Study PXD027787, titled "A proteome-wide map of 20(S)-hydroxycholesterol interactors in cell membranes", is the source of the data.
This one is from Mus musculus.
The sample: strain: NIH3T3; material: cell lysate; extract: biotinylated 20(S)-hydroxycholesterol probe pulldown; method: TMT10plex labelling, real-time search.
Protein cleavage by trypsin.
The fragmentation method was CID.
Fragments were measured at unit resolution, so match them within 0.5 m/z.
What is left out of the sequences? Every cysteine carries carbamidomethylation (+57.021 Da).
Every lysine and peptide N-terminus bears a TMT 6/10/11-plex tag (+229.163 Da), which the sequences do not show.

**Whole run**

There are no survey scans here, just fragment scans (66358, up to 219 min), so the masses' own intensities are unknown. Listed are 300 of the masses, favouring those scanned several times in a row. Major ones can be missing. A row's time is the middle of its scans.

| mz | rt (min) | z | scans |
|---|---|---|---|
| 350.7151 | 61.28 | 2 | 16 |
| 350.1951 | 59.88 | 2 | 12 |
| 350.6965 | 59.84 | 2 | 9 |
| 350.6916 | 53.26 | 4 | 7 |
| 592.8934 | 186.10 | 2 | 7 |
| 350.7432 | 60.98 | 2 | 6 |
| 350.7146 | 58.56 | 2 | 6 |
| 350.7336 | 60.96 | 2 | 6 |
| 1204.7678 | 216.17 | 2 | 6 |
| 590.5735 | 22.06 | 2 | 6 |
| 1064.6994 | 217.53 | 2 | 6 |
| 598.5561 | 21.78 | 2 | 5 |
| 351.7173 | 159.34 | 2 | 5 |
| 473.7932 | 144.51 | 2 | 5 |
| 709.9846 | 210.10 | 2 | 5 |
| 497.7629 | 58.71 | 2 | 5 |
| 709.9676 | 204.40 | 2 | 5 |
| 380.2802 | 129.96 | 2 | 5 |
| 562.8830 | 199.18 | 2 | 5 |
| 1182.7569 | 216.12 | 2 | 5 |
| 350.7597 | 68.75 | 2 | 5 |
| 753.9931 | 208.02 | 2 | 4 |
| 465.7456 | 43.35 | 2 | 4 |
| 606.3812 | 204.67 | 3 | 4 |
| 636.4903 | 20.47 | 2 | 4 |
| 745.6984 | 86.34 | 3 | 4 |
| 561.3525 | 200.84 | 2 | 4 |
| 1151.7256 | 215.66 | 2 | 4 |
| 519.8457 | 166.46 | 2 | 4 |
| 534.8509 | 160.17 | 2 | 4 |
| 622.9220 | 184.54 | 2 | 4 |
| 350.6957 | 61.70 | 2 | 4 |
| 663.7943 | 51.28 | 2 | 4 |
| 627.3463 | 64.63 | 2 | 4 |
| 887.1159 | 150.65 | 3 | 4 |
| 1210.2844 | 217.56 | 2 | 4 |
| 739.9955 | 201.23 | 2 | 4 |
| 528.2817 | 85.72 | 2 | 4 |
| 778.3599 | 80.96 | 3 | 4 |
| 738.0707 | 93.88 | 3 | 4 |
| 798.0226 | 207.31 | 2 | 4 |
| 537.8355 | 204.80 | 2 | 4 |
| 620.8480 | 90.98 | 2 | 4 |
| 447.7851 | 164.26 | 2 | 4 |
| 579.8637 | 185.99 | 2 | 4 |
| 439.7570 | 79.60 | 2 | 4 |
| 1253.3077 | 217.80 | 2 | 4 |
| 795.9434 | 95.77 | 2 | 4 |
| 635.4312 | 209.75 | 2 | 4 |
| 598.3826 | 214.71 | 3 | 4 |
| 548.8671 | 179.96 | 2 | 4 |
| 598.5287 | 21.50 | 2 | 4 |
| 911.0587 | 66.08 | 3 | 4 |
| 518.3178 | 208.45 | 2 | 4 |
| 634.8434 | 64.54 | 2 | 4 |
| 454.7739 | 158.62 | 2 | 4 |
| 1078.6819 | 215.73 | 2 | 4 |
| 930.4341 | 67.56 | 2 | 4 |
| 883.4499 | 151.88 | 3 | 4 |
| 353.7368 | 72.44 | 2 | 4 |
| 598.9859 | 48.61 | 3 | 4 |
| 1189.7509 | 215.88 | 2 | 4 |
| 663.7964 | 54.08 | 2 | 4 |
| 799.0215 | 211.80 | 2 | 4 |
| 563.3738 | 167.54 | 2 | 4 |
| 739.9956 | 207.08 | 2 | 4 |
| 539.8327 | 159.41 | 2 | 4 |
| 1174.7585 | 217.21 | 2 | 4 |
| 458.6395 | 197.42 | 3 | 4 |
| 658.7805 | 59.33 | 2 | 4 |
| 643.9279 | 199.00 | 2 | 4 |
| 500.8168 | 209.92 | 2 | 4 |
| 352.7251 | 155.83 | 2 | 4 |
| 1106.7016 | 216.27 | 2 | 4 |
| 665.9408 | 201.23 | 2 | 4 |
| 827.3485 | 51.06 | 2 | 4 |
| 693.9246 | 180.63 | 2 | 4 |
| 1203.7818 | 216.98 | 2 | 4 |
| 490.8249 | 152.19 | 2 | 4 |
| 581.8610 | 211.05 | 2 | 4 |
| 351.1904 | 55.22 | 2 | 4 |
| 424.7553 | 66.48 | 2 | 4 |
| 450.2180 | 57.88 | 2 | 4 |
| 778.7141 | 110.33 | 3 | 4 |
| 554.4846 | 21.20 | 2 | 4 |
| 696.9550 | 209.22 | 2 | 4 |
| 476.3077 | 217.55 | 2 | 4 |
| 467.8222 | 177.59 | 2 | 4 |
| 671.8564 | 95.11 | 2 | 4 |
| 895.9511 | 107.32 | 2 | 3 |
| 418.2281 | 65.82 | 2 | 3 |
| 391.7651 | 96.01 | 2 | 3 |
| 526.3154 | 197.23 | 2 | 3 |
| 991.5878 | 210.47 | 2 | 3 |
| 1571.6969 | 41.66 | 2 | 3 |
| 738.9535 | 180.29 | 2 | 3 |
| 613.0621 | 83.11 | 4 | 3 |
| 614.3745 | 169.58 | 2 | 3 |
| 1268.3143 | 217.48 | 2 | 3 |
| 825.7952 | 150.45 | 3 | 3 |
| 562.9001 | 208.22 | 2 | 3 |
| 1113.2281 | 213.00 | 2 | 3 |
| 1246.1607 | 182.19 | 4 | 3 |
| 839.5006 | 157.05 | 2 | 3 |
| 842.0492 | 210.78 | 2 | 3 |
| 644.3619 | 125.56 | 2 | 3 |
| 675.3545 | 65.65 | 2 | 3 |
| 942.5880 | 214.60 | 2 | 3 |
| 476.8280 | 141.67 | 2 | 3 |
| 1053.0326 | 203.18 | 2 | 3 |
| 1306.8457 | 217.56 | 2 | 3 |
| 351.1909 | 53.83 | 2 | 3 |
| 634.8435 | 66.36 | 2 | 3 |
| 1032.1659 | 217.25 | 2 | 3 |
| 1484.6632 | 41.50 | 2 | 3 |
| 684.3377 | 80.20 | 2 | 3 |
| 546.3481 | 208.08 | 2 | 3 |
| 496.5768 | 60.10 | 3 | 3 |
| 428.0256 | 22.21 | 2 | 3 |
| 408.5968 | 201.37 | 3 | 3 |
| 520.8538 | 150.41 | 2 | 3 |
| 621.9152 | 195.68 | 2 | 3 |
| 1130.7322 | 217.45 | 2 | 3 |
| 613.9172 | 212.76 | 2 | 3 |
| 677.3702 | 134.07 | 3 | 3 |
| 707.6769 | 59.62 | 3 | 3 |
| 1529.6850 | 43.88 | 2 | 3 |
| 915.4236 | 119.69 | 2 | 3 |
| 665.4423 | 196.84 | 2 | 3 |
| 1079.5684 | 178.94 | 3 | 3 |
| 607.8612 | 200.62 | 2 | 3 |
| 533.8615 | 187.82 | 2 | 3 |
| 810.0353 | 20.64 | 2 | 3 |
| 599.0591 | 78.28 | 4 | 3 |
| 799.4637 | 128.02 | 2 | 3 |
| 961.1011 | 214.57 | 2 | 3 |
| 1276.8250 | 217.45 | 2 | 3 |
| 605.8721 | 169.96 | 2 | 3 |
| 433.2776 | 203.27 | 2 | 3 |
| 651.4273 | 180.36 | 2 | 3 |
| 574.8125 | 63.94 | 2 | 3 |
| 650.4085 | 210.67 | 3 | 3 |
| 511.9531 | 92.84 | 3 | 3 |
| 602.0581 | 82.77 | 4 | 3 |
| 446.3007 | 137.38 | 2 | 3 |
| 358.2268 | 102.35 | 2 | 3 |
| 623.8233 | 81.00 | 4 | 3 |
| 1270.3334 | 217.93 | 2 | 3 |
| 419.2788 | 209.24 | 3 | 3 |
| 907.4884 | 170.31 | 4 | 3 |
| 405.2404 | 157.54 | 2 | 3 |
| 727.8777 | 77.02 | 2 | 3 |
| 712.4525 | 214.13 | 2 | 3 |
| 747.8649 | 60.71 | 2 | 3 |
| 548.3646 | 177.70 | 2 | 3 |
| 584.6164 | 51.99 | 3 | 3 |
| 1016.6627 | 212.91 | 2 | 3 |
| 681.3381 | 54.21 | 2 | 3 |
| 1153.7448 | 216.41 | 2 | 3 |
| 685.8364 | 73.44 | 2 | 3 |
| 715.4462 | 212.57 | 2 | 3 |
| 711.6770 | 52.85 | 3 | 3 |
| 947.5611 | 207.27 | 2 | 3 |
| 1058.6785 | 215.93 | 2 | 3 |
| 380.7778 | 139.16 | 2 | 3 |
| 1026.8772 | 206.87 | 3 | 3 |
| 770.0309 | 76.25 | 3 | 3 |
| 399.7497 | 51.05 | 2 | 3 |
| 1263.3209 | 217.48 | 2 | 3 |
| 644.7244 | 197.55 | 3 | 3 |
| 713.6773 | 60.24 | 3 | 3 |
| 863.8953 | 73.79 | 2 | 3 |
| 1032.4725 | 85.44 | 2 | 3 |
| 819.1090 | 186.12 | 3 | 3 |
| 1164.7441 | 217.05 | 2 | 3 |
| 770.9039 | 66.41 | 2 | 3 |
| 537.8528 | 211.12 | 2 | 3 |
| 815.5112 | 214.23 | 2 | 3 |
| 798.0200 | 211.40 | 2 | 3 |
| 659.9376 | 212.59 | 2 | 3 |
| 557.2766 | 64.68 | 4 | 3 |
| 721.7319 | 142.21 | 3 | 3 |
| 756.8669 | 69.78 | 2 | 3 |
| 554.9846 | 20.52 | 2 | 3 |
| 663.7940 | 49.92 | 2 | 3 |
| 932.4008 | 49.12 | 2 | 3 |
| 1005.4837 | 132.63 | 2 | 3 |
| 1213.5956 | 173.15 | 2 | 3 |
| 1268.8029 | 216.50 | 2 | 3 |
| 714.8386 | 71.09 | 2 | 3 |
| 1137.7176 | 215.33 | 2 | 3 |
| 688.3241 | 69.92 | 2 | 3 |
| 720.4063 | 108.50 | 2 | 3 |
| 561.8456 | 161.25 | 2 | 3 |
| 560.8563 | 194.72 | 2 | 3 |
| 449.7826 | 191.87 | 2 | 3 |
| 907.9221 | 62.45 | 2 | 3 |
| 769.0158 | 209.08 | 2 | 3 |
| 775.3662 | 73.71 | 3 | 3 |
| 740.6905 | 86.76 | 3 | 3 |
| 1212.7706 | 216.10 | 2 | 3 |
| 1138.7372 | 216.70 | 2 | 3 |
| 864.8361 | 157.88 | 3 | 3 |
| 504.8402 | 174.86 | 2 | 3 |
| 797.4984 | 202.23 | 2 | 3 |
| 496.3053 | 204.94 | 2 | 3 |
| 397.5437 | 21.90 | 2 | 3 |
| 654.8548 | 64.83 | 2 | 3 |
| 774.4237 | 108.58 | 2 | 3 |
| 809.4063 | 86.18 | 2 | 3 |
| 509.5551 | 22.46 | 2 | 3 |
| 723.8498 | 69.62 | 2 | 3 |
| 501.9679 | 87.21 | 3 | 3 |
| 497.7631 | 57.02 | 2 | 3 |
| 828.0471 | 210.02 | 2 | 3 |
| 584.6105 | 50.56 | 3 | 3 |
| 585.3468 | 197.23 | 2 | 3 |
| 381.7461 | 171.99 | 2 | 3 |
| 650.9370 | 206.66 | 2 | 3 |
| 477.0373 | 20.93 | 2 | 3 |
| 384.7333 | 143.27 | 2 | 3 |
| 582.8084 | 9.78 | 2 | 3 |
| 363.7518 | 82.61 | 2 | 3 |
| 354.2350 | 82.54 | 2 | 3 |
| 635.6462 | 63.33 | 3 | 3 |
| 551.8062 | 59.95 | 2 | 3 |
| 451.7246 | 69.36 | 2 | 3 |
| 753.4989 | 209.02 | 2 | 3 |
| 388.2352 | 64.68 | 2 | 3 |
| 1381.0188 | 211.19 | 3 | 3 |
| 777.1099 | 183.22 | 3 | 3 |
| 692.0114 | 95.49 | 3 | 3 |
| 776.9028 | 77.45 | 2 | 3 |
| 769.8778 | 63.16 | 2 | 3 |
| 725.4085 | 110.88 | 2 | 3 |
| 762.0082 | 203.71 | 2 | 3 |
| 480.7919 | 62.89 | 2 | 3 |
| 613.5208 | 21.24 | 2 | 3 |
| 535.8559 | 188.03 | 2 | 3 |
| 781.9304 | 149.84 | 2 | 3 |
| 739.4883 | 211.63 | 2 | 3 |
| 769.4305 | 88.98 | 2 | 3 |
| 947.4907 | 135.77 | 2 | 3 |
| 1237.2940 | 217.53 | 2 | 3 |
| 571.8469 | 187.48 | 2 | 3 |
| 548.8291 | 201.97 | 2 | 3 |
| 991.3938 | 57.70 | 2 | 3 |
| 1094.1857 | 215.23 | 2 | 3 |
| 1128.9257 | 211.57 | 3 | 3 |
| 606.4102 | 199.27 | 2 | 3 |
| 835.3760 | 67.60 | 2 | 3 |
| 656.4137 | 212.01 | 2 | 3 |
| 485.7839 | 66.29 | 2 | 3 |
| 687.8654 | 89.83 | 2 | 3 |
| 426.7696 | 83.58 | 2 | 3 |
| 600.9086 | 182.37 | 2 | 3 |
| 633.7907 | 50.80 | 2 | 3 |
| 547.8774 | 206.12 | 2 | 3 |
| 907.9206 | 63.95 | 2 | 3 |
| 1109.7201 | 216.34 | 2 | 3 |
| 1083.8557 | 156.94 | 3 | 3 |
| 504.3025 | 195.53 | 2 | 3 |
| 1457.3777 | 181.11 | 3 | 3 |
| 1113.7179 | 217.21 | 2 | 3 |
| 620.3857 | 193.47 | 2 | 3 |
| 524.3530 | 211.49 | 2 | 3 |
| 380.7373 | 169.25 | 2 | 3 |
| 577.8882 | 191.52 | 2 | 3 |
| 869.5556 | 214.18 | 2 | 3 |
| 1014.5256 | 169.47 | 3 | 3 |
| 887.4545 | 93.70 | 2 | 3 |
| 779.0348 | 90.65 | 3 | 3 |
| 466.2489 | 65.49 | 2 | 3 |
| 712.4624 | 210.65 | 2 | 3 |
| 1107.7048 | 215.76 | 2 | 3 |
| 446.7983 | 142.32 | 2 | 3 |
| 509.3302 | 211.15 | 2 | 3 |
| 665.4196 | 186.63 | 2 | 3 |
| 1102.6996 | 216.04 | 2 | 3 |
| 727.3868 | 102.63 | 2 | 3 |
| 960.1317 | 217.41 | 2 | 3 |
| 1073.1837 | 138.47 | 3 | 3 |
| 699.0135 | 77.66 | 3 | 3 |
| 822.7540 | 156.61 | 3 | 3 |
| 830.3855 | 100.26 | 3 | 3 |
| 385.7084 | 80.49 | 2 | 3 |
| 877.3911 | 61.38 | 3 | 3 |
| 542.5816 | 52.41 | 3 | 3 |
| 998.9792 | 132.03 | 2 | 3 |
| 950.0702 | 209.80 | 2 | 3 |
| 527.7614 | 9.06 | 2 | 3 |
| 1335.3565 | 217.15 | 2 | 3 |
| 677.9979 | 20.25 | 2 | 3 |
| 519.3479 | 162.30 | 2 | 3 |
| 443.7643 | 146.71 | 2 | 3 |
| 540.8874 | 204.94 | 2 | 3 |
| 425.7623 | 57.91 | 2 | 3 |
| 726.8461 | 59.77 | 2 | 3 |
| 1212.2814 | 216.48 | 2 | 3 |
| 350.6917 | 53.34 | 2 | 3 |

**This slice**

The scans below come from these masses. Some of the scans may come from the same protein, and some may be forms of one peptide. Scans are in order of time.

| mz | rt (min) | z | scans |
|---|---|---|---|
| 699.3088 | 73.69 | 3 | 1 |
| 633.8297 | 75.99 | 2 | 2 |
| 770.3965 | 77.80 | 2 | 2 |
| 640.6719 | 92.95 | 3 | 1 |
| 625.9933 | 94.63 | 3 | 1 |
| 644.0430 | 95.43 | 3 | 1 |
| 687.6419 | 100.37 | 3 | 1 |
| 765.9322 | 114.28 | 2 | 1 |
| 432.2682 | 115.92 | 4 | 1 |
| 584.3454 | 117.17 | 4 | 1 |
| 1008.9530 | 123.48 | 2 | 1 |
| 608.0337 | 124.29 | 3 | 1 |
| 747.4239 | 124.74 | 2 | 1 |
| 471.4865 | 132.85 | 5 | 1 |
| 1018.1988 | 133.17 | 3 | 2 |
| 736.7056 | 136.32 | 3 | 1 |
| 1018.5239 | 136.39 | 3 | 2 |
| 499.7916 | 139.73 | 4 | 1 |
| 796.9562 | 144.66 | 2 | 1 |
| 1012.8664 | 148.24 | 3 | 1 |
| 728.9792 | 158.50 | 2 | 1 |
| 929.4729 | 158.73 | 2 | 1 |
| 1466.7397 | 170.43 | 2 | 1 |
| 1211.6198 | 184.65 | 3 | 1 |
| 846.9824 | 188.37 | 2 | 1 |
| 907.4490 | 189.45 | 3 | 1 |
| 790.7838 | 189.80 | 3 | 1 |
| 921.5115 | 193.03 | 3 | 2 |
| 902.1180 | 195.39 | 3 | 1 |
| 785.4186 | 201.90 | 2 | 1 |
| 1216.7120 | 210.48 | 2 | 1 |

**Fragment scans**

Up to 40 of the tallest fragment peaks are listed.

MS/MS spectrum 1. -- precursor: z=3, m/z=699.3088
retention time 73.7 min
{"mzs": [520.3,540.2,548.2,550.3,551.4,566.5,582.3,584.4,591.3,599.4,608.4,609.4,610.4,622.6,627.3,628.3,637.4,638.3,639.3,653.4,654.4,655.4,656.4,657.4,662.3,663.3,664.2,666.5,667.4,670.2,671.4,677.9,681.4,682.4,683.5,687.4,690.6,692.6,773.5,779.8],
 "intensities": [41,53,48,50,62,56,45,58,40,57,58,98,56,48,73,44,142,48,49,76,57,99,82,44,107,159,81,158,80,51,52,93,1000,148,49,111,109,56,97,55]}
Best hit: EPSETPDQCMTADETR
Posterior probability: 0.90
From: CD44 antigen (Cd44, P15379)
Fragment annotation: 520.3 [y4], 591.3 [y5], 637.4 [b9++], 662.3 [y11++], 773.5 [b5]

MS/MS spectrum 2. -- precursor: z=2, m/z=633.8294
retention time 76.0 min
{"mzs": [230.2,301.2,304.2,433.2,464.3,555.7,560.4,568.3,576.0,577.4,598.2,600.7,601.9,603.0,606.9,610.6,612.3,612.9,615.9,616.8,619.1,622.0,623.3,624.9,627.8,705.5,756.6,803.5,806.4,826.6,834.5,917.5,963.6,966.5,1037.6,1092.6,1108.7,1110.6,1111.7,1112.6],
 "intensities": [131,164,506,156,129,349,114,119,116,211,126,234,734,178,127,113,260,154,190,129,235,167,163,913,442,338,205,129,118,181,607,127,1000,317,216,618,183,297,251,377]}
Best hit: AYLQEEER
Posterior probability: 0.99
From: Inositol 1,4,5-trisphosphate-gated calcium channel ITPR3 (Itpr3, P70227)
Fragment annotation: 301.2 [b1], 304.2 [y2], 433.2 [y3], 464.3 [b2], 560.4 [b3-NH3], 577.4 [b3], 624.9 [parent-H2O++], 705.5 [b4], 803.5 [y6], 834.5 [b5], 963.6 [b6], 966.5 [y7], 1092.6 [b7]

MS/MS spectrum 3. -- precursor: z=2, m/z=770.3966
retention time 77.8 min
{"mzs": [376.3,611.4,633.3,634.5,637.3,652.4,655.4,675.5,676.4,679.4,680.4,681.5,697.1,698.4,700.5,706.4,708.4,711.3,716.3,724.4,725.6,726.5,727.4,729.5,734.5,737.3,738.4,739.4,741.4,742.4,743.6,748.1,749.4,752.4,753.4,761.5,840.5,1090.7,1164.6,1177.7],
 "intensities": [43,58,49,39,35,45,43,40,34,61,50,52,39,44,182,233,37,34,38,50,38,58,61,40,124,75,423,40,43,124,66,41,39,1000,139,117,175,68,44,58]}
Best hit: QGPSTPPPVSSQE
Posterior probability: 0.90
From: E3 ubiquitin-protein ligase MARCHF6 (Marchf6, Q6ZQ89)
Fragment annotation: 700.5 [b5], 726.5 [y7-NH3], 761.5 [parent-H2O++], 840.5 [y8], 1090.7 [b9], 1164.6 [y12-H2O], 1177.7 [b10]

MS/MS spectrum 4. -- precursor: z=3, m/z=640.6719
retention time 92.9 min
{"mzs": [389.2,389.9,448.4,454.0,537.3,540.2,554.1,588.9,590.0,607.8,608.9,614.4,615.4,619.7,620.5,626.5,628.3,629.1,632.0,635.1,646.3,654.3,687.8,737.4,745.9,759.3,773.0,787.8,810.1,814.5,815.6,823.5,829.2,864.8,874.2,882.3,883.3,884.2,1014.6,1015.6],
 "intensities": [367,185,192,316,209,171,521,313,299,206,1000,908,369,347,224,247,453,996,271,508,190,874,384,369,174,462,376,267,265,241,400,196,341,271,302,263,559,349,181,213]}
Best hit: YLRDEAEAEPLGTAR
Posterior probability: 0.99
From: Polyprenol dehydrogenase (Dhrsx, Q8VBZ0)
Fragment annotation: 389.2 [b4++], 454.0 [b5++], 554.1 [b7++], 614.4 [y6], 615.4 [y6 iso1], 654.3 [b9++], 759.3 [b11++ or b4-H2O], 787.8 [b12++], 814.5 [y8], 1014.6 [y10]

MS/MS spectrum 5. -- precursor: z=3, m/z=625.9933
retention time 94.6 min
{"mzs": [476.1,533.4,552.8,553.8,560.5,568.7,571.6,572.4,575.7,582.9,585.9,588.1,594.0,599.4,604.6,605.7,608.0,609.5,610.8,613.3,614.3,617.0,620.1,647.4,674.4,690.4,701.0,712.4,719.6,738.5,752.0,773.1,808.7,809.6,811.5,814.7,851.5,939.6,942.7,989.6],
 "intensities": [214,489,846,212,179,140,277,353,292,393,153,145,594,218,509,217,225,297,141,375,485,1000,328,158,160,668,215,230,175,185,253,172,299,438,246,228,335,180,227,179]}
Best hit: HLEEAQQVVHWDR
Posterior probability: 0.99
From: Matrix remodeling-associated protein 8 (Mxra8, Q9DBV4)
Fragment annotation: 533.4 [b7++], 582.9 [b8++], 609.5 [b3], 613.3 [y4], 620.1 [parent-H2O+++], 701.0 [b10++], 712.4 [y5], 738.5 [b4], 809.6 [b5], 811.5 [y6], 851.5 [b12++], 939.6 [y7]

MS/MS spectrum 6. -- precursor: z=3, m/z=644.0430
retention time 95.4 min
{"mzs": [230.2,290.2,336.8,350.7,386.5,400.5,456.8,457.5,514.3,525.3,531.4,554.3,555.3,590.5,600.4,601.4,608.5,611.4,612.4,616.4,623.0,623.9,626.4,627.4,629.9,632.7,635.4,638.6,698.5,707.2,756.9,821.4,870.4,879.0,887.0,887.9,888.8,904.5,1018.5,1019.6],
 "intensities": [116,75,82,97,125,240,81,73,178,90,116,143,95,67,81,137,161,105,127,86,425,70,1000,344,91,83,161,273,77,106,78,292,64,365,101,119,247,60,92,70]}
Best hit: KLVINGGNGTVEDR
Posterior probability: 0.99
From: CD44 antigen (Cd44, P15379)
Fragment annotation: 290.2 [y2], 350.7 [b2++], 400.5 [b3++], 456.8 [b4++], 514.3 [b5++], 707.2 [b10++], 756.9 [b11++], 821.4 [b12++], 879.0 [b13++], 904.5 [y9], 1018.5 [y10], 1019.6 [y10 iso1]

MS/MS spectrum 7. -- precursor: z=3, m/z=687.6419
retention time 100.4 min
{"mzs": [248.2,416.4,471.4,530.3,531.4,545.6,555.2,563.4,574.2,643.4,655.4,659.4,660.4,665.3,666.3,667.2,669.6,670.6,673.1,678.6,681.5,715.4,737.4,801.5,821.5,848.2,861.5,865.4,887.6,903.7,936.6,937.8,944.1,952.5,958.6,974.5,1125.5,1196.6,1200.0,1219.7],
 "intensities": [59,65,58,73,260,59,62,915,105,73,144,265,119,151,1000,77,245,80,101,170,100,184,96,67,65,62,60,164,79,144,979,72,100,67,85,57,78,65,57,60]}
Best hit: NWYAGDPYQM[Oxidation]YHDR
Posterior probability: 0.90
From: Large ribosomal subunit protein bL35m (Mrpl35, Q9CQL6)
Fragment annotation: 530.3 [b2], 563.4 [y8++], 665.3 [a3], 737.4 [y5], 821.5 [b5], 865.4 [y6], 936.6 [b6], 944.1 [b13++], 1125.5 [y8], 1196.6 [b8]

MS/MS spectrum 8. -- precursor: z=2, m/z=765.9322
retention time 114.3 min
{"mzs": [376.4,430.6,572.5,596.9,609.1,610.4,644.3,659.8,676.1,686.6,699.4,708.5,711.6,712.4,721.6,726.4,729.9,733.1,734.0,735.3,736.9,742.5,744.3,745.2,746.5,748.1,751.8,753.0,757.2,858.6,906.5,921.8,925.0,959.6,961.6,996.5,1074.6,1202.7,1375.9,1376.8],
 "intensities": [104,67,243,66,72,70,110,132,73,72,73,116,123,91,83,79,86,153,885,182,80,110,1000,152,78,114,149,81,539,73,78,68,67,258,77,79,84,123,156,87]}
Best hit: VQDTFTYAK
Posterior probability: 0.99
From: Y+L amino acid transporter 2 (Slc7a6, Q8BGK6)
Fragment annotation: 376.4 [y1], 572.5 [b3], 610.4 [y3], 711.6 [y4], 757.2 [parent-H2O++], 858.6 [y5], 921.8 [b6], 959.6 [y6], 1074.6 [y7], 1202.7 [y8]

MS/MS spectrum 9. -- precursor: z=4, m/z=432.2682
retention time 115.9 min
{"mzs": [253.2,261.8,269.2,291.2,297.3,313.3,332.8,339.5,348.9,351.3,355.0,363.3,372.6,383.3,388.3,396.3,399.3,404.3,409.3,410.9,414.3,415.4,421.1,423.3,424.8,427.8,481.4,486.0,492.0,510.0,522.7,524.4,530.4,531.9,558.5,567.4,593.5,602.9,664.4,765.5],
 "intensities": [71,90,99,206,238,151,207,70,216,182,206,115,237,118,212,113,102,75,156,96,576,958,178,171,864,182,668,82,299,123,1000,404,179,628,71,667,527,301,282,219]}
Best hit: KNFLTAAIRPH
Posterior probability: 0.99
From: Sterol-4-alpha-carboxylate 3-dehydrogenase, decarboxylating (Nsdhl, Q9R1J0)
Fragment annotation: 253.2 [y2], 261.8 [y4++], 297.3 [y5++], 332.8 [y6++], 351.3 [b2++], 383.3 [y7++], 409.3 [y3], 424.8 [b3++], 481.4 [b4++], 531.9 [b5++], 558.5 [b6-H2O++], 567.4 [b6++], 593.5 [y5], 602.9 [b7++], 664.4 [y6], 765.5 [y7]

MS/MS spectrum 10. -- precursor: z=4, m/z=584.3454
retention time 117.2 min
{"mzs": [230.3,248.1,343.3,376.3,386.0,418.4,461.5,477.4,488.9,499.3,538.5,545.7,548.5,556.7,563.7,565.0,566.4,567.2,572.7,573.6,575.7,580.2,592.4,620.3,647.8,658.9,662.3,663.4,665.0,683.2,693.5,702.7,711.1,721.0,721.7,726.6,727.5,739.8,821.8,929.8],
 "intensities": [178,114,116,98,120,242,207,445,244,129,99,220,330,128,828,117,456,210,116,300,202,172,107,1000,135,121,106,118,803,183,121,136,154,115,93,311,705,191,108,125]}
Best hit: IPKPSRDELFTDTK
Posterior probability: 0.99
From: Carnitine O-palmitoyltransferase 2, mitochondrial (Cpt2, P52825)
Fragment annotation: 343.3 [b1], 376.3 [y1], 418.4 [b7+++], 461.5 [b8+++], 477.4 [y2], 499.3 [b9+++], 580.2 [parent-H2O++++], 592.4 [y3], 620.3 [b12+++], 665.0 [y13+++], 693.5 [y4], 721.0 [y10++], 821.8 [b10++], 929.8 [b12++]

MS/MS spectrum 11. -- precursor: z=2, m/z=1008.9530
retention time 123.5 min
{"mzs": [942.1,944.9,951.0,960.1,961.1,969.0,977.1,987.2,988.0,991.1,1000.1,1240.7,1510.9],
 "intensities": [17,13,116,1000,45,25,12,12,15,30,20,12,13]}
Best hit: GSLGGGFSSGGFSGGS[Phospho]FSR
Posterior probability: 0.20
Next best: GSLGGGFSSGGFS[Phospho]GGSFSR, 0.15; GSLGGGFSSGGFSGGSFS[Phospho]R, 0.10
The doubt is over which residue is modified.
From: Keratin, type I cytoskeletal 10 (KRT10, P13645, Homo sapiens) (or a close relative), a common contaminant, if the peptide is right
Fragment annotation for the leading candidate: 960.1 [parent-H3PO4++], 1510.9 [b16-H3PO4]

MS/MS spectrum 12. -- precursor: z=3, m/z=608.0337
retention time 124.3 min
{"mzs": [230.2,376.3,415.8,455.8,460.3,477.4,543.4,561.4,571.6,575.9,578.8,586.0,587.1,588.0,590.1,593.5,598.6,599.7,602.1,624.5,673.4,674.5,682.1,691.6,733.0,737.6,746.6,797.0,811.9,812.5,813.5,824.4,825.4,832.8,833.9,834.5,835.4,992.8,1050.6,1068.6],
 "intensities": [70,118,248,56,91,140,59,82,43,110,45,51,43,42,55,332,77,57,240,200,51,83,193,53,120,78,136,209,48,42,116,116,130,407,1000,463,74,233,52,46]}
Best hit: TETIRPASIFTK
Posterior probability: 0.99
From: Carnitine O-palmitoyltransferase 2, mitochondrial (Cpt2, P52825)
Fragment annotation: 376.3 [y1], 415.8 [b5++], 460.3 [b2], 477.4 [y2], 561.4 [b3], 602.1 [parent-H2O+++], 624.5 [y3], 674.5 [b4], 682.1 [y10++], 746.6 [y11++], 812.5 [b5-H2O], 813.5 [b5-NH3], 992.8 [y7], 1068.6 [b8-NH3]

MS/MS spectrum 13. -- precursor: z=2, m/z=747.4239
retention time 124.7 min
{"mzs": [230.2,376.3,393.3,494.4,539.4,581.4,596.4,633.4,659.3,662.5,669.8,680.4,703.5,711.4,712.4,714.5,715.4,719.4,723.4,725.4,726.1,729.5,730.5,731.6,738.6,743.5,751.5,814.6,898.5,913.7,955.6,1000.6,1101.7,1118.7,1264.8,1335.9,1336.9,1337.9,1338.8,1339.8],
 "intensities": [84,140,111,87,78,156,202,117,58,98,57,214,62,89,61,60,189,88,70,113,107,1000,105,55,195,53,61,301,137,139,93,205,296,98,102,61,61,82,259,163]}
Best hit: YTSVAFGYK
Posterior probability: 0.99
From: Protein ABHD1 (Abhd1, Q9QZC8)
Fragment annotation: 376.3 [y1], 393.3 [b1], 494.4 [b2], 539.4 [y2], 581.4 [b3], 596.4 [y3], 662.5 [b4-H2O], 680.4 [b4], 723.4 [a5], 738.6 [parent-H2O++], 743.5 [y4], 751.5 [b5], 814.6 [y5], 898.5 [b6], 913.7 [y6], 955.6 [b7], 1000.6 [y7], 1101.7 [y8], 1118.7 [b8]

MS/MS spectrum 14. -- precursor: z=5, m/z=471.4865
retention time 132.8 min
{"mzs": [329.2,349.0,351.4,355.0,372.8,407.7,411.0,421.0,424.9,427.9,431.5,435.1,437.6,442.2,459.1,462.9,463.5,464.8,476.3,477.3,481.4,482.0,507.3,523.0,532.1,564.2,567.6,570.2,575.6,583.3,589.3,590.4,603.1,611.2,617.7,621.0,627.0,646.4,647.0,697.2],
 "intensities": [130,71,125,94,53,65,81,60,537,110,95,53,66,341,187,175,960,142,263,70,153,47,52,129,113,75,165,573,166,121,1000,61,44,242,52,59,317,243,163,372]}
Compared with scan 9, the neutral mass is about 627.35 Da heavier. Recurring here: scan 9's b2++, b3++, b4++, b5++ and b6++. Shifted by that mass, divided by the ion's charge: scan 9's y4++ to 575.6 (y10++ here), y5++ to 611.2 (y11++ here), y7++ to 697.2 (y13++ here).
Best hit: KNFLTAAIRPHGIFGPR
Posterior probability: 0.99
From: Sterol-4-alpha-carboxylate 3-dehydrogenase, decarboxylating (Nsdhl, Q9R1J0)
Fragment annotation: 329.2 [y3], 351.4 [b2++], 424.9 [b3++], 431.5 [y12+++], 476.3 [y4], 477.3 [y4 iso1], 481.4 [b4++], 532.1 [b5++], 567.6 [b6++], 570.2 [b11+++], 575.6 [y10++], 589.3 [y5], 590.4 [y5 iso1], 611.2 [y11++], 627.0 [b13+++], 646.4 [y6 or y12++], 697.2 [y13++]

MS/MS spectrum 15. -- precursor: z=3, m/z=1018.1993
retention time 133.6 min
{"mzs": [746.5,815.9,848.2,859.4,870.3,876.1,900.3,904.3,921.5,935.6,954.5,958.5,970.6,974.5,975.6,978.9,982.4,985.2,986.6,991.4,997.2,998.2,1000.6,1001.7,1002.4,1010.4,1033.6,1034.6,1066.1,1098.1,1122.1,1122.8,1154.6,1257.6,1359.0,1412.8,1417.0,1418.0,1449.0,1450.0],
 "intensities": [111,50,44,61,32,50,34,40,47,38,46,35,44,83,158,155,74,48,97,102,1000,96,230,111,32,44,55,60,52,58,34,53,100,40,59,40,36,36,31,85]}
Best hit: NGTEDLPYAM[Oxidation]KPIDYYTETK
Posterior probability: 0.90
From: Sterol-4-alpha-carboxylate 3-dehydrogenase, decarboxylating (Nsdhl, Q9R1J0)
Fragment annotation: 746.5 [b5], 848.2 [b11++], 859.4 [b6], 1033.6 [y6], 1154.6 [y15++]

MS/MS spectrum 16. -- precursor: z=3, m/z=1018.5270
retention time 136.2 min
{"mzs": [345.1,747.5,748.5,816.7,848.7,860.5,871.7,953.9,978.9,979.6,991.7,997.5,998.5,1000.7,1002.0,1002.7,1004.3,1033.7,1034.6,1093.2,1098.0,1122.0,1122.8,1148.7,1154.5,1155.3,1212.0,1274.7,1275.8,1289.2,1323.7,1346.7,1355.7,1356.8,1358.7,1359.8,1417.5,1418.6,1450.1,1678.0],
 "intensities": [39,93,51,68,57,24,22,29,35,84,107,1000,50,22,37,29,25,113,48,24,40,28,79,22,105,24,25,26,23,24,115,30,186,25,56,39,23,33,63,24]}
Compared with scan 15, the neutral mass is about 0.98 Da heavier. Recurring here: scan 15's b11++, y6 and y15++.
Best hit: N[Deamidated]GTEDLPYAM[Oxidation]KPIDYYTETK
Posterior probability: 0.70
From: Sterol-4-alpha-carboxylate 3-dehydrogenase, decarboxylating (Nsdhl, Q9R1J0), if the peptide is right
Fragment annotation: 345.1 [b1], 747.5 [b5], 748.5 [b5 iso1], 848.7 [b11++], 860.5 [b6], 953.9 [b13++], 1033.7 [y6], 1034.6 [y6 iso1], 1098.0 [y14++], 1148.7 [y7], 1154.5 [y15++], 1212.0 [y16++], 1289.2 [b18++], 1358.7 [y9], 1359.8 [y9 iso1], 1678.0 [b11-H2O]

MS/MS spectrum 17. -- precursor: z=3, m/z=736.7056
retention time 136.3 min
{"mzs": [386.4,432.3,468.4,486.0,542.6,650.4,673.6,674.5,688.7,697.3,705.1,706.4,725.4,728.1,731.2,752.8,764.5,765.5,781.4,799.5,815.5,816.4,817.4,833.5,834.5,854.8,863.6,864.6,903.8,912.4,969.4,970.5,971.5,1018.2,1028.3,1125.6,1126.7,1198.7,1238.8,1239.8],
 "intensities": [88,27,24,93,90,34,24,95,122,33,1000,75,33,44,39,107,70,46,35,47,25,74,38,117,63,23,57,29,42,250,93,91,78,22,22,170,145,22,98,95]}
Best hit: GYTVNVFDIHQGFDNPR
Posterior probability: 0.99
From: Sterol-4-alpha-carboxylate 3-dehydrogenase, decarboxylating (Nsdhl, Q9R1J0)
Fragment annotation: 386.4 [y3], 486.0 [y8++], 542.6 [y9++], 650.4 [b4], 673.6 [y11++], 688.7 [b10++], 752.8 [b11++], 764.5 [b5], 815.5 [y7-H2O], 816.4 [y7-NH3], 817.4 [y7-NH3 iso1], 833.5 [y7], 834.5 [y7 iso1], 854.8 [b13++], 863.6 [b6], 864.6 [b6 iso1], 912.4 [b14++], 969.4 [b15++], 1125.6 [b8], 1126.7 [b8 iso1], 1198.7 [y10], 1238.8 [b9], 1239.8 [b9 iso1]

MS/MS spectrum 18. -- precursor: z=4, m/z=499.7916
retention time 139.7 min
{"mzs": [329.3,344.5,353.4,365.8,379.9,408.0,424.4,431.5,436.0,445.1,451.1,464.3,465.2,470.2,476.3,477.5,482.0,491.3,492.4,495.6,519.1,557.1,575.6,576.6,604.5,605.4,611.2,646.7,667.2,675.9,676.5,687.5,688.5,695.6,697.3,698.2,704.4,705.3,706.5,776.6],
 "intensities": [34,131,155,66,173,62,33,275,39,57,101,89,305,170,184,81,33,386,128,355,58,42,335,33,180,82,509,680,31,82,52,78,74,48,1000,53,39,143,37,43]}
Against scan 14, the neutral mass is about 357.26 Da lighter. Shared peaks include that scan's y3, y4, y10++, y11++, y12+++ and y13++. Moved by the same mass, divided by the ion's charge: scan 14's b5++ to 353.4 (b4++ here), b11+++ to 451.1 (b10+++ here).
Best hit: NFLTAAIRPHGIFGPR
Posterior probability: 0.99
From: Sterol-4-alpha-carboxylate 3-dehydrogenase, decarboxylating (Nsdhl, Q9R1J0)
Fragment annotation: 329.3 [y3], 344.5 [b1], 353.4 [b4++], 431.5 [y12+++], 451.1 [b10+++], 465.2 [y13+++], 470.2 [b11+++], 476.3 [y4], 477.5 [y4 iso1], 491.3 [b2], 492.4 [b2 iso1], 495.6 [parent-H2O++++], 519.1 [y9++], 575.6 [y10++], 604.5 [b3], 605.4 [b3 iso1], 611.2 [y11++], 646.7 [y12++], 675.9 [b10++], 687.5 [b4-H2O], 697.3 [y13++], 704.4 [b11++], 776.6 [b5]

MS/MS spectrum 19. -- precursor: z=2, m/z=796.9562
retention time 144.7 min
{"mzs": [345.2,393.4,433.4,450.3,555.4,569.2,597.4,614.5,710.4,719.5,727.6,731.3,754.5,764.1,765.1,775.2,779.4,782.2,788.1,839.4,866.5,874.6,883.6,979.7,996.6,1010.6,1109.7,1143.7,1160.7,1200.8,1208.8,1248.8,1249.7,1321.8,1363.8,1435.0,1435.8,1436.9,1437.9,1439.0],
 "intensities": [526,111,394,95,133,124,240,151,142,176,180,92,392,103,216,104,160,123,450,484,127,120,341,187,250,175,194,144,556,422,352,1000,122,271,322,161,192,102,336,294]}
Best hit: YGFIEGNVVIPR
Posterior probability: 0.99
From: CD44 antigen (Cd44, P15379)
Fragment annotation: 393.4 [b1], 450.3 [b2], 597.4 [b3], 710.4 [b4], 754.5 [y7], 788.1 [parent-H2O++], 839.4 [b5], 866.5 [y8-NH3], 883.6 [y8], 979.7 [y9-NH3], 996.6 [y9], 1010.6 [b7], 1109.7 [b8], 1143.7 [y10], 1200.8 [y11], 1208.8 [b9], 1321.8 [b10]

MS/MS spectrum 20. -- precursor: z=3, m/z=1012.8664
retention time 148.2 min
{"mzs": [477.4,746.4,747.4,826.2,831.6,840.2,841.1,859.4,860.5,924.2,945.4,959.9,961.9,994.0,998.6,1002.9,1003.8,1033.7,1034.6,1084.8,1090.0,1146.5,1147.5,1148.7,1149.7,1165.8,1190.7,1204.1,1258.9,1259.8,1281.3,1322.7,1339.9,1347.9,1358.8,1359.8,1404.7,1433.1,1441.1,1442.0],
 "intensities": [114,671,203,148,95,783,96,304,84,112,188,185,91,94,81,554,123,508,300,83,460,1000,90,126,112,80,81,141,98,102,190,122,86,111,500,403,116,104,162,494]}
Relative to scan 15, this peptide measures about 16.00 Da lighter. Shared peaks include that scan's b5, b6 and y6. Moved by the same mass, divided by the ion's charge: that scan's b11++ to 840.2, y15++ to 1146.5.
Best hit: NGTEDLPYAMKPIDYYTETK
Posterior probability: 0.99
From: Sterol-4-alpha-carboxylate 3-dehydrogenase, decarboxylating (Nsdhl, Q9R1J0)
Fragment annotation: 477.4 [y2], 746.4 [b5], 747.4 [b5 iso1], 840.2 [b11++], 859.4 [b6], 860.5 [b6 iso1], 924.2 [y11++], 945.4 [b13++], 959.9 [y12++], 1002.9 [b14++], 1033.7 [y6], 1034.6 [y6 iso1], 1090.0 [y14++], 1146.5 [y15++], 1148.7 [y7], 1149.7 [y7 iso1], 1165.8 [b16++], 1190.7 [b9], 1204.1 [y16++], 1358.8 [y9], 1359.8 [y9 iso1]

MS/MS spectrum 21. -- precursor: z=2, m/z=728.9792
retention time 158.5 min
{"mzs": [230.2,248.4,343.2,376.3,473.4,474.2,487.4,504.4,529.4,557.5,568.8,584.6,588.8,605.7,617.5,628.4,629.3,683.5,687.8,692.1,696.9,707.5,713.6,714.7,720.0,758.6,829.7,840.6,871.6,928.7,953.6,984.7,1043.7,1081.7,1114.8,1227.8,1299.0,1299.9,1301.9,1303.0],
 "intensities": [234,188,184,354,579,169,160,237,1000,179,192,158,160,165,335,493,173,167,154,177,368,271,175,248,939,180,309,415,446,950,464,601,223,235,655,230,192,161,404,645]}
Best hit: IADVVLLQK
Posterior probability: 0.99
From: Inositol 1,4,5-trisphosphate-gated calcium channel ITPR3 (Itpr3, P70227)
Fragment annotation: 343.2 [b1], 376.3 [y1], 487.4 [y2-NH3], 504.4 [y2], 529.4 [b3], 617.5 [y3], 628.4 [b4], 629.3 [b4 iso1], 713.6 [y4-NH3], 720.0 [parent-H2O++], 829.7 [y5], 840.6 [b6], 928.7 [y6], 953.6 [b7], 1043.7 [y7], 1081.7 [b8], 1114.8 [y8]

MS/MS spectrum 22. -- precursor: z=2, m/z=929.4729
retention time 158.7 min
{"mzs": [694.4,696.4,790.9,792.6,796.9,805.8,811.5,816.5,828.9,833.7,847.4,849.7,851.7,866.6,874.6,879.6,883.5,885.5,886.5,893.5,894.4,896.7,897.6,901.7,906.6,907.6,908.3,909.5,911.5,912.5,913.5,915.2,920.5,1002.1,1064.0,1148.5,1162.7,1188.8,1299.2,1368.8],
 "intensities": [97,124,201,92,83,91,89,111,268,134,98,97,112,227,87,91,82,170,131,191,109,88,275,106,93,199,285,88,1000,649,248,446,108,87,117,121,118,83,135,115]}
Best hit: FAFTPIYSPDMPSR
Posterior probability: 0.60
From: E3 ubiquitin-protein ligase MARCHF6 (Marchf6, Q6ZQ89), if the peptide is right
Fragment annotation: 696.4 [b4], 906.6 [b6], 920.5 [parent-H2O++], 1162.7 [y10], 1368.8 [b10]

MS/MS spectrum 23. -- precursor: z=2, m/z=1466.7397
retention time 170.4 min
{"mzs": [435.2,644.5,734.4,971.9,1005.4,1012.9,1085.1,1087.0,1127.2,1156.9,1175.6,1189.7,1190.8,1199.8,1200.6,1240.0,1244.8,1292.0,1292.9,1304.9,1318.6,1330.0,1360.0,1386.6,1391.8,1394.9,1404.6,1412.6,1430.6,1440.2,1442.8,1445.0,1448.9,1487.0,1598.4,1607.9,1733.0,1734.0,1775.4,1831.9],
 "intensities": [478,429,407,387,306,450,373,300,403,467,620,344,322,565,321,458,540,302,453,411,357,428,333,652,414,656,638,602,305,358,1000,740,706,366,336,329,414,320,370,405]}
Best hit: DGELPVEDDIDLSDVELDDLEK at M+1
Posterior probability: 0.85
From: Protein disulfide-isomerase A6 (Pdia6, Q922R8)
Fragment annotation: 644.5 [b4], 1087.0 [y17-H2O++], 1189.7 [y8], 1190.8 [y8 iso1], 1199.8 [b9], 1200.6 [b9 iso1], 1304.9 [y9], 1391.8 [y10], 1733.0 [y13], 1734.0 [y13 iso1]

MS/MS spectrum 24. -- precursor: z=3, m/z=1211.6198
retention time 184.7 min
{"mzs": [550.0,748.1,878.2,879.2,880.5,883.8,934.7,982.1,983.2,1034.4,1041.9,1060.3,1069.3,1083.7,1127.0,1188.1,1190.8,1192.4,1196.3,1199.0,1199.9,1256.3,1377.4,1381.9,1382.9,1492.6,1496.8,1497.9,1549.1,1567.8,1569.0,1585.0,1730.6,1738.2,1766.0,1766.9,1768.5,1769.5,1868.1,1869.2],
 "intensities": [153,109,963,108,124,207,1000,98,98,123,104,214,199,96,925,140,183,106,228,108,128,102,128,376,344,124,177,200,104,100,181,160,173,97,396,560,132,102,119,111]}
Best hit: LM[Oxidation]QDDLHIVDSLELPTADPQYLTELAQYR
Posterior probability: 0.90
From: Large ribosomal subunit protein uL4m (Mrpl4, Q9DCU6)
Fragment annotation: 550.0 [b7++], 878.2 [b13++], 880.5 [y7], 883.8 [y15++], 934.7 [b14++], 1060.3 [b17-H2O++], 1069.3 [b17++], 1127.0 [b18++], 1377.4 [b22++], 1381.9 [y11], 1382.9 [y11 iso1], 1492.6 [b24++], 1496.8 [y12], 1497.9 [y12 iso1], 1549.1 [b25++], 1567.8 [y13], 1766.0 [y15], 1868.1 [b14], 1869.2 [b14 iso1]

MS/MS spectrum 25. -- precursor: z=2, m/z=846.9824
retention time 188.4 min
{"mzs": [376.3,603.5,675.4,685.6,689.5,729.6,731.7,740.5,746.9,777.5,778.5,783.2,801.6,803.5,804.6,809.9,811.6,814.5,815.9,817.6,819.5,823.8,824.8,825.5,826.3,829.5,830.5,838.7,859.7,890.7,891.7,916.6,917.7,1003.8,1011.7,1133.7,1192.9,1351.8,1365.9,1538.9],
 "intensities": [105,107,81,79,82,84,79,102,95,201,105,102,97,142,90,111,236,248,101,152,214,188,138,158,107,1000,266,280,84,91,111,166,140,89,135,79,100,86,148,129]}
Best hit: VLGYDLLELCLR
Posterior probability: 0.90
From: Malonyl-CoA-acyl carrier protein transacylase, mitochondrial (Mcat, Q8R3F5)
Fragment annotation: 777.5 [b5], 778.5 [b5 iso1], 803.5 [y6], 804.6 [y6 iso1], 890.7 [b6], 916.6 [y7], 1003.8 [b7]

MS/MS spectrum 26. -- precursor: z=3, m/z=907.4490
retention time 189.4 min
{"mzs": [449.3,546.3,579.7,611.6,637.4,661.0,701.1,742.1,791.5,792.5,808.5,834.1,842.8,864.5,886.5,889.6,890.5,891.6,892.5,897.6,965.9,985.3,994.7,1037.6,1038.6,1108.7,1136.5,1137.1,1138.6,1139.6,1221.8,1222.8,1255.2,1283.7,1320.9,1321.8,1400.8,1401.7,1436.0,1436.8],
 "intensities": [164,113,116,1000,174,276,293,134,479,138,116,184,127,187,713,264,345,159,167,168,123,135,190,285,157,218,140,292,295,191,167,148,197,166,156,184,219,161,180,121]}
Best hit: FM[Oxidation]IGNGENLVDFTFVENVVHGH
Posterior probability: 0.99
From: Sterol-4-alpha-carboxylate 3-dehydrogenase, decarboxylating (Nsdhl, Q9R1J0)
Fragment annotation: 449.3 [y4], 611.6 [b9++], 637.4 [b3], 701.1 [y12++], 791.5 [y7], 792.5 [y7 iso1], 808.5 [b5], 842.8 [b13++], 890.5 [y8], 891.6 [y8 iso1], 965.9 [b15++], 994.7 [b7], 1037.6 [y9], 1038.6 [y9 iso1], 1108.7 [b8], 1138.6 [y10], 1139.6 [y10 iso1], 1221.8 [b9], 1222.8 [b9 iso1], 1320.9 [b10], 1400.8 [y12], 1401.7 [y12 iso1]

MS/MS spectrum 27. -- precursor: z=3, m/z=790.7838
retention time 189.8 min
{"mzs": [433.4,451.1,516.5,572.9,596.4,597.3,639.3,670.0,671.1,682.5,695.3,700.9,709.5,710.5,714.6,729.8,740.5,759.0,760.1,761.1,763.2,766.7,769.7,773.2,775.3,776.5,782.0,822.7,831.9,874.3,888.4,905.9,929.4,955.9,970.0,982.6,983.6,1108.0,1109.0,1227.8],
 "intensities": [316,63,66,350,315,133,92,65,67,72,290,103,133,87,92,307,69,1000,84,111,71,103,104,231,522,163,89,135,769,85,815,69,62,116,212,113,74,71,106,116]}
Best hit: AKLEEDMLCLLYGK
Posterior probability: 0.99
From: Inositol 1,4,5-trisphosphate receptor-interacting protein (Itprip, Q3TNL8)
Fragment annotation: 433.4 [y2], 451.1 [b4++], 572.9 [b6++], 596.4 [y3], 597.3 [y3 iso1], 695.3 [b8++], 709.5 [y4], 775.3 [b9++], 822.7 [y5 or b10-H2O++], 831.9 [b10++], 888.4 [b11++], 970.0 [b12++], 982.6 [y6], 983.6 [y6 iso1]

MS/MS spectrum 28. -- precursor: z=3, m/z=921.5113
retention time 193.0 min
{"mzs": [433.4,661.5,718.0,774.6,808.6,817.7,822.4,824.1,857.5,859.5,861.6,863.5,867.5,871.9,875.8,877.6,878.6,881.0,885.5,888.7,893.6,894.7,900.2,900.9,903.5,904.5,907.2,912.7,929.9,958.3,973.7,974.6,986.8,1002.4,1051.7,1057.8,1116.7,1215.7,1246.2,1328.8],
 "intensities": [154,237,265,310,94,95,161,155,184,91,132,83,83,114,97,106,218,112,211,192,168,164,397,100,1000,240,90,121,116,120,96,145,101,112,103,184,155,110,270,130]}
Best hit: DFQALGLPLHLLVNNAGVM[Oxidation]LEPR
Posterior probability: 0.90
From: Polyprenol dehydrogenase (Dhrsx, Q8VBZ0)
Fragment annotation: 661.5 [y5 or b10++], 718.0 [b11++], 774.6 [b12++], 824.1 [b13++], 861.6 [b6], 881.0 [b14++], 888.7 [y8], 973.7 [b16++], 974.6 [b7], 1002.4 [b17++], 1051.7 [b18++], 1116.7 [y10], 1215.7 [y11], 1246.2 [b21++], 1328.8 [y12]

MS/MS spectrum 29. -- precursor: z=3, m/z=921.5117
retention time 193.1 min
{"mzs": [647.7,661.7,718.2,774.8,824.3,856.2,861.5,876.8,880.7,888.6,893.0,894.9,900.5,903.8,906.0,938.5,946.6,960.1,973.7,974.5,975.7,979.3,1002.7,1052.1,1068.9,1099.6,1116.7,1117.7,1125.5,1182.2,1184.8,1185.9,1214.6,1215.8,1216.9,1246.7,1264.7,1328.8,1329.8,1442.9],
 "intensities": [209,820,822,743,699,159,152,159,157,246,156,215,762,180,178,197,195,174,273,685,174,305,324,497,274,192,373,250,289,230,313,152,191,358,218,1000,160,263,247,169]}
Same precursor as scan 28 and at about the same time. The peaks in common include scan 28's b12++, b13++, b16++, b18++, y8, y10, y11 and y12.
Best hit: DFQALGLPLHLLVNNAGVM[Oxidation]LEPR
Posterior probability: 0.99
From: Polyprenol dehydrogenase (Dhrsx, Q8VBZ0)
Fragment annotation: 661.7 [b10++ or y5], 718.2 [b11++], 774.8 [b12++], 824.3 [b13++], 861.5 [b6], 888.6 [y8], 894.9 [y16++], 938.5 [b15++], 946.6 [a7], 973.7 [b16++], 974.5 [b7], 975.7 [b7 iso1], 1002.7 [y9], 1052.1 [b18++], 1099.6 [y10-NH3], 1116.7 [y10], 1117.7 [y10 iso1], 1125.5 [b19++], 1184.8 [b9], 1185.9 [b9 iso1], 1215.8 [y11], 1216.9 [y11 iso1], 1328.8 [y12], 1329.8 [y12 iso1]

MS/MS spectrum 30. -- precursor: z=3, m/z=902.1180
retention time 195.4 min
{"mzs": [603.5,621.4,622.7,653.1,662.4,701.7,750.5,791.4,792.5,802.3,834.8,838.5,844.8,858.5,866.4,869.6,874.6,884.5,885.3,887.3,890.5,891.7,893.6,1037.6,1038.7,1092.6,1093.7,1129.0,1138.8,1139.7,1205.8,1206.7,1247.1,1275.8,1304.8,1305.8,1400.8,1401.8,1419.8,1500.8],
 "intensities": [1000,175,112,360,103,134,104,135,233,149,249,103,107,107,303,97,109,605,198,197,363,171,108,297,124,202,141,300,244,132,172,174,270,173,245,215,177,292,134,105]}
Compared with scan 26, the neutral mass is about 15.99 Da lighter. The peaks in common include that scan's y7, y8, y9, y10 and y12. Moved by the same mass: scan 26's b3 to 621.4, b5 to 792.5, b8 to 1092.6, b9 to 1205.8, b10 to 1304.8.
Best hit: FMIGNGENLVDFTFVENVVHGH
Posterior probability: 0.99
From: Sterol-4-alpha-carboxylate 3-dehydrogenase, decarboxylating (Nsdhl, Q9R1J0)
Fragment annotation: 603.5 [b3-H2O or b9++], 621.4 [b3], 653.1 [b10++], 662.4 [y6], 750.5 [y13++], 791.4 [y7], 792.5 [b5], 834.8 [b13++], 890.5 [y8], 1037.6 [y9], 1038.7 [y9 iso1], 1092.6 [b8], 1093.7 [b8 iso1], 1129.0 [b18++], 1138.8 [y10], 1139.7 [y10 iso1], 1205.8 [b9], 1304.8 [b10], 1305.8 [b10 iso1], 1400.8 [y12], 1401.8 [b11-H2O], 1419.8 [b11]

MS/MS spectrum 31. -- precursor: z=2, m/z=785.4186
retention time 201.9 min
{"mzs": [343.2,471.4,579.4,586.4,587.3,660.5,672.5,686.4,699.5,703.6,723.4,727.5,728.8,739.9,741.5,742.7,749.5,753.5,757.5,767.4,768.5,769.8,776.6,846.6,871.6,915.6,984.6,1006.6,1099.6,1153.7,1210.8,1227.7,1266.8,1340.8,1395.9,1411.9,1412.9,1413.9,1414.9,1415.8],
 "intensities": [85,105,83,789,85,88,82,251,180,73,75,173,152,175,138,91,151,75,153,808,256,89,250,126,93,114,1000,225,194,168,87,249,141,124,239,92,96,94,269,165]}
Best hit: LQDLFCFLER
Posterior probability: 0.99
From: Inositol 1,4,5-trisphosphate receptor-interacting protein (Itprip, Q3TNL8)
Fragment annotation: 343.2 [b1], 471.4 [b2], 586.4 [b3], 587.3 [b3 iso1], 699.5 [b4], 776.6 [parent-H2O++], 846.6 [b5], 871.6 [y6], 984.6 [y7], 1006.6 [b6], 1099.6 [y8], 1153.7 [b7], 1227.7 [y9], 1266.8 [b8], 1395.9 [b9]

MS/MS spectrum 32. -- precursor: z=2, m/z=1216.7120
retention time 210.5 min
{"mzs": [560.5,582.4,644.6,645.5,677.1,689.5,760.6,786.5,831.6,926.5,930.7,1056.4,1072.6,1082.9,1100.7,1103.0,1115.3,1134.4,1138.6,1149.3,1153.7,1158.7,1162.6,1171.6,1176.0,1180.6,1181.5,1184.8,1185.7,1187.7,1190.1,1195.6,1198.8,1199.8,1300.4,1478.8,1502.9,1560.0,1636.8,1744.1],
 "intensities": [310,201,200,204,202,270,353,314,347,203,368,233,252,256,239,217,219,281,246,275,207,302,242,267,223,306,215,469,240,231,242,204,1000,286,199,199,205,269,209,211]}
Best hit: IGCLLSGGLDSSLVAASLLK
Posterior probability: 0.90
From: Asparagine synthetase [glutamine-hydrolyzing] (Asns, Q61024)
Fragment annotation: 560.5 [b3], 645.5 [a4], 689.5 [y4], 760.6 [y5], 786.5 [b5], 831.6 [y6], 930.7 [y7 or b7], 1072.6 [a9], 1082.9 [b9-H2O], 1100.7 [b9], 1187.7 [a10], 1502.9 [y13 or b13], 1560.0 [y14], 1744.1 [b16]

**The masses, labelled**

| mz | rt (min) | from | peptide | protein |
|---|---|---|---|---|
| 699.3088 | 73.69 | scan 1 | EPSETPDQCMTADETR | Cd44 |
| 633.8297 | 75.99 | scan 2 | AYLQEEER | Itpr3 |
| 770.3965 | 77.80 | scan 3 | QGPSTPPPVSSQE | Marchf6 |
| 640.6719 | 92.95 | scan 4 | YLRDEAEAEPLGTAR | Dhrsx |
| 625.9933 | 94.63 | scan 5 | HLEEAQQVVHWDR | Mxra8 |
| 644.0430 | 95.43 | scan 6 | KLVINGGNGTVEDR | Cd44 |
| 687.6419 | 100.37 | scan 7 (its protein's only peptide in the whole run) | NWYAGDPYQM[Oxidation]YHDR | Mrpl35 (rests on one peptide) |
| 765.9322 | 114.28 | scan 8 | VQDTFTYAK | Slc7a6 |
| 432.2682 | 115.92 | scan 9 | KNFLTAAIRPH | Nsdhl |
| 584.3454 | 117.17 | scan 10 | IPKPSRDELFTDTK | Cpt2 |
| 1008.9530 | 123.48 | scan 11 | GSLGGGFSSGGFSGGS[Phospho]FSR (only a guess) | KRT10 of Homo sapiens (or a close relative), a contaminant, if the peptide is right |
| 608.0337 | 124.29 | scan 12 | TETIRPASIFTK | Cpt2 |
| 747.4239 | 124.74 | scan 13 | YTSVAFGYK | Abhd1 |
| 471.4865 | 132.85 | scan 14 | KNFLTAAIRPHGIFGPR | Nsdhl |
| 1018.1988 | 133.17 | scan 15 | NGTEDLPYAM[Oxidation]KPIDYYTETK | Nsdhl |
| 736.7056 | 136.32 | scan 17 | GYTVNVFDIHQGFDNPR | Nsdhl |
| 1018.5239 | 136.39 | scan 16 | N[Deamidated]GTEDLPYAM[Oxidation]KPIDYYTETK (uncertain) | Nsdhl, if the peptide is right |
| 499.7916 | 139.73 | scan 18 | NFLTAAIRPHGIFGPR | Nsdhl |
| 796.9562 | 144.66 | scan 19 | YGFIEGNVVIPR | Cd44 |
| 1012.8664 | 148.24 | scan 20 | NGTEDLPYAMKPIDYYTETK | Nsdhl |
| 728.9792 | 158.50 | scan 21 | IADVVLLQK | Itpr3 |
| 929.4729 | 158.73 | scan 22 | FAFTPIYSPDMPSR (uncertain) | Marchf6, if the peptide is right |
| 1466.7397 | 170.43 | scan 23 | DGELPVEDDIDLSDVELDDLEK at M+1 | Pdia6 |
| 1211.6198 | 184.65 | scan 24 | LM[Oxidation]QDDLHIVDSLELPTADPQYLTELAQYR | Mrpl4 |
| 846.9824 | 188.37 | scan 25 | VLGYDLLELCLR | Mcat |
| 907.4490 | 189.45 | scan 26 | FM[Oxidation]IGNGENLVDFTFVENVVHGH | Nsdhl |
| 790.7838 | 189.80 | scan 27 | AKLEEDMLCLLYGK | Itprip |
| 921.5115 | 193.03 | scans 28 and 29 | DFQALGLPLHLLVNNAGVM[Oxidation]LEPR | Dhrsx |
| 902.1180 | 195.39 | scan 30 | FMIGNGENLVDFTFVENVVHGH | Nsdhl |
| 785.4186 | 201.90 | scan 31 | LQDLFCFLER | Itprip |
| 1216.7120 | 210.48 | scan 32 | IGCLLSGGLDSSLVAASLLK | Asns |

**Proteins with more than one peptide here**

- Scans 1, 6 and 19: 3 peptides of CD44 antigen (Cd44, P15379). These scans cover residues 81-92, 717-730 and 752-767 of its 778 residues.
- Scans 2 and 21: 2 peptides of Inositol 1,4,5-trisphosphate-gated calcium channel ITPR3 (Itpr3, P70227). These scans cover residues 84-92 and 2031-2038 of its 2670 residues.
- Scans 4, 28 and 29: 2 peptides of Polyprenol dehydrogenase (Dhrsx, Q8VBZ0). These scans cover residues 115-137 and 293-307 of its 335 residues.
- Scans 9, 14, 15, 17, 18, 20, 26 and 30: 6 peptides of Sterol-4-alpha-carboxylate 3-dehydrogenase, decarboxylating (Nsdhl, Q9R1J0). These scans cover residues 50-66, 146-165, 180-196 and 215-236 of its 362 residues. Scan 16 may belong here too.
- Scans 10 and 12: 2 peptides of Carnitine O-palmitoyltransferase 2, mitochondrial (Cpt2, P52825). These scans cover residues 226-239 and 499-510 of its 658 residues.
- Scans 27 and 31: 2 peptides of Inositol 1,4,5-trisphosphate receptor-interacting protein (Itprip, Q3TNL8). These scans cover residues 259-272 and 461-470 of its 555 residues.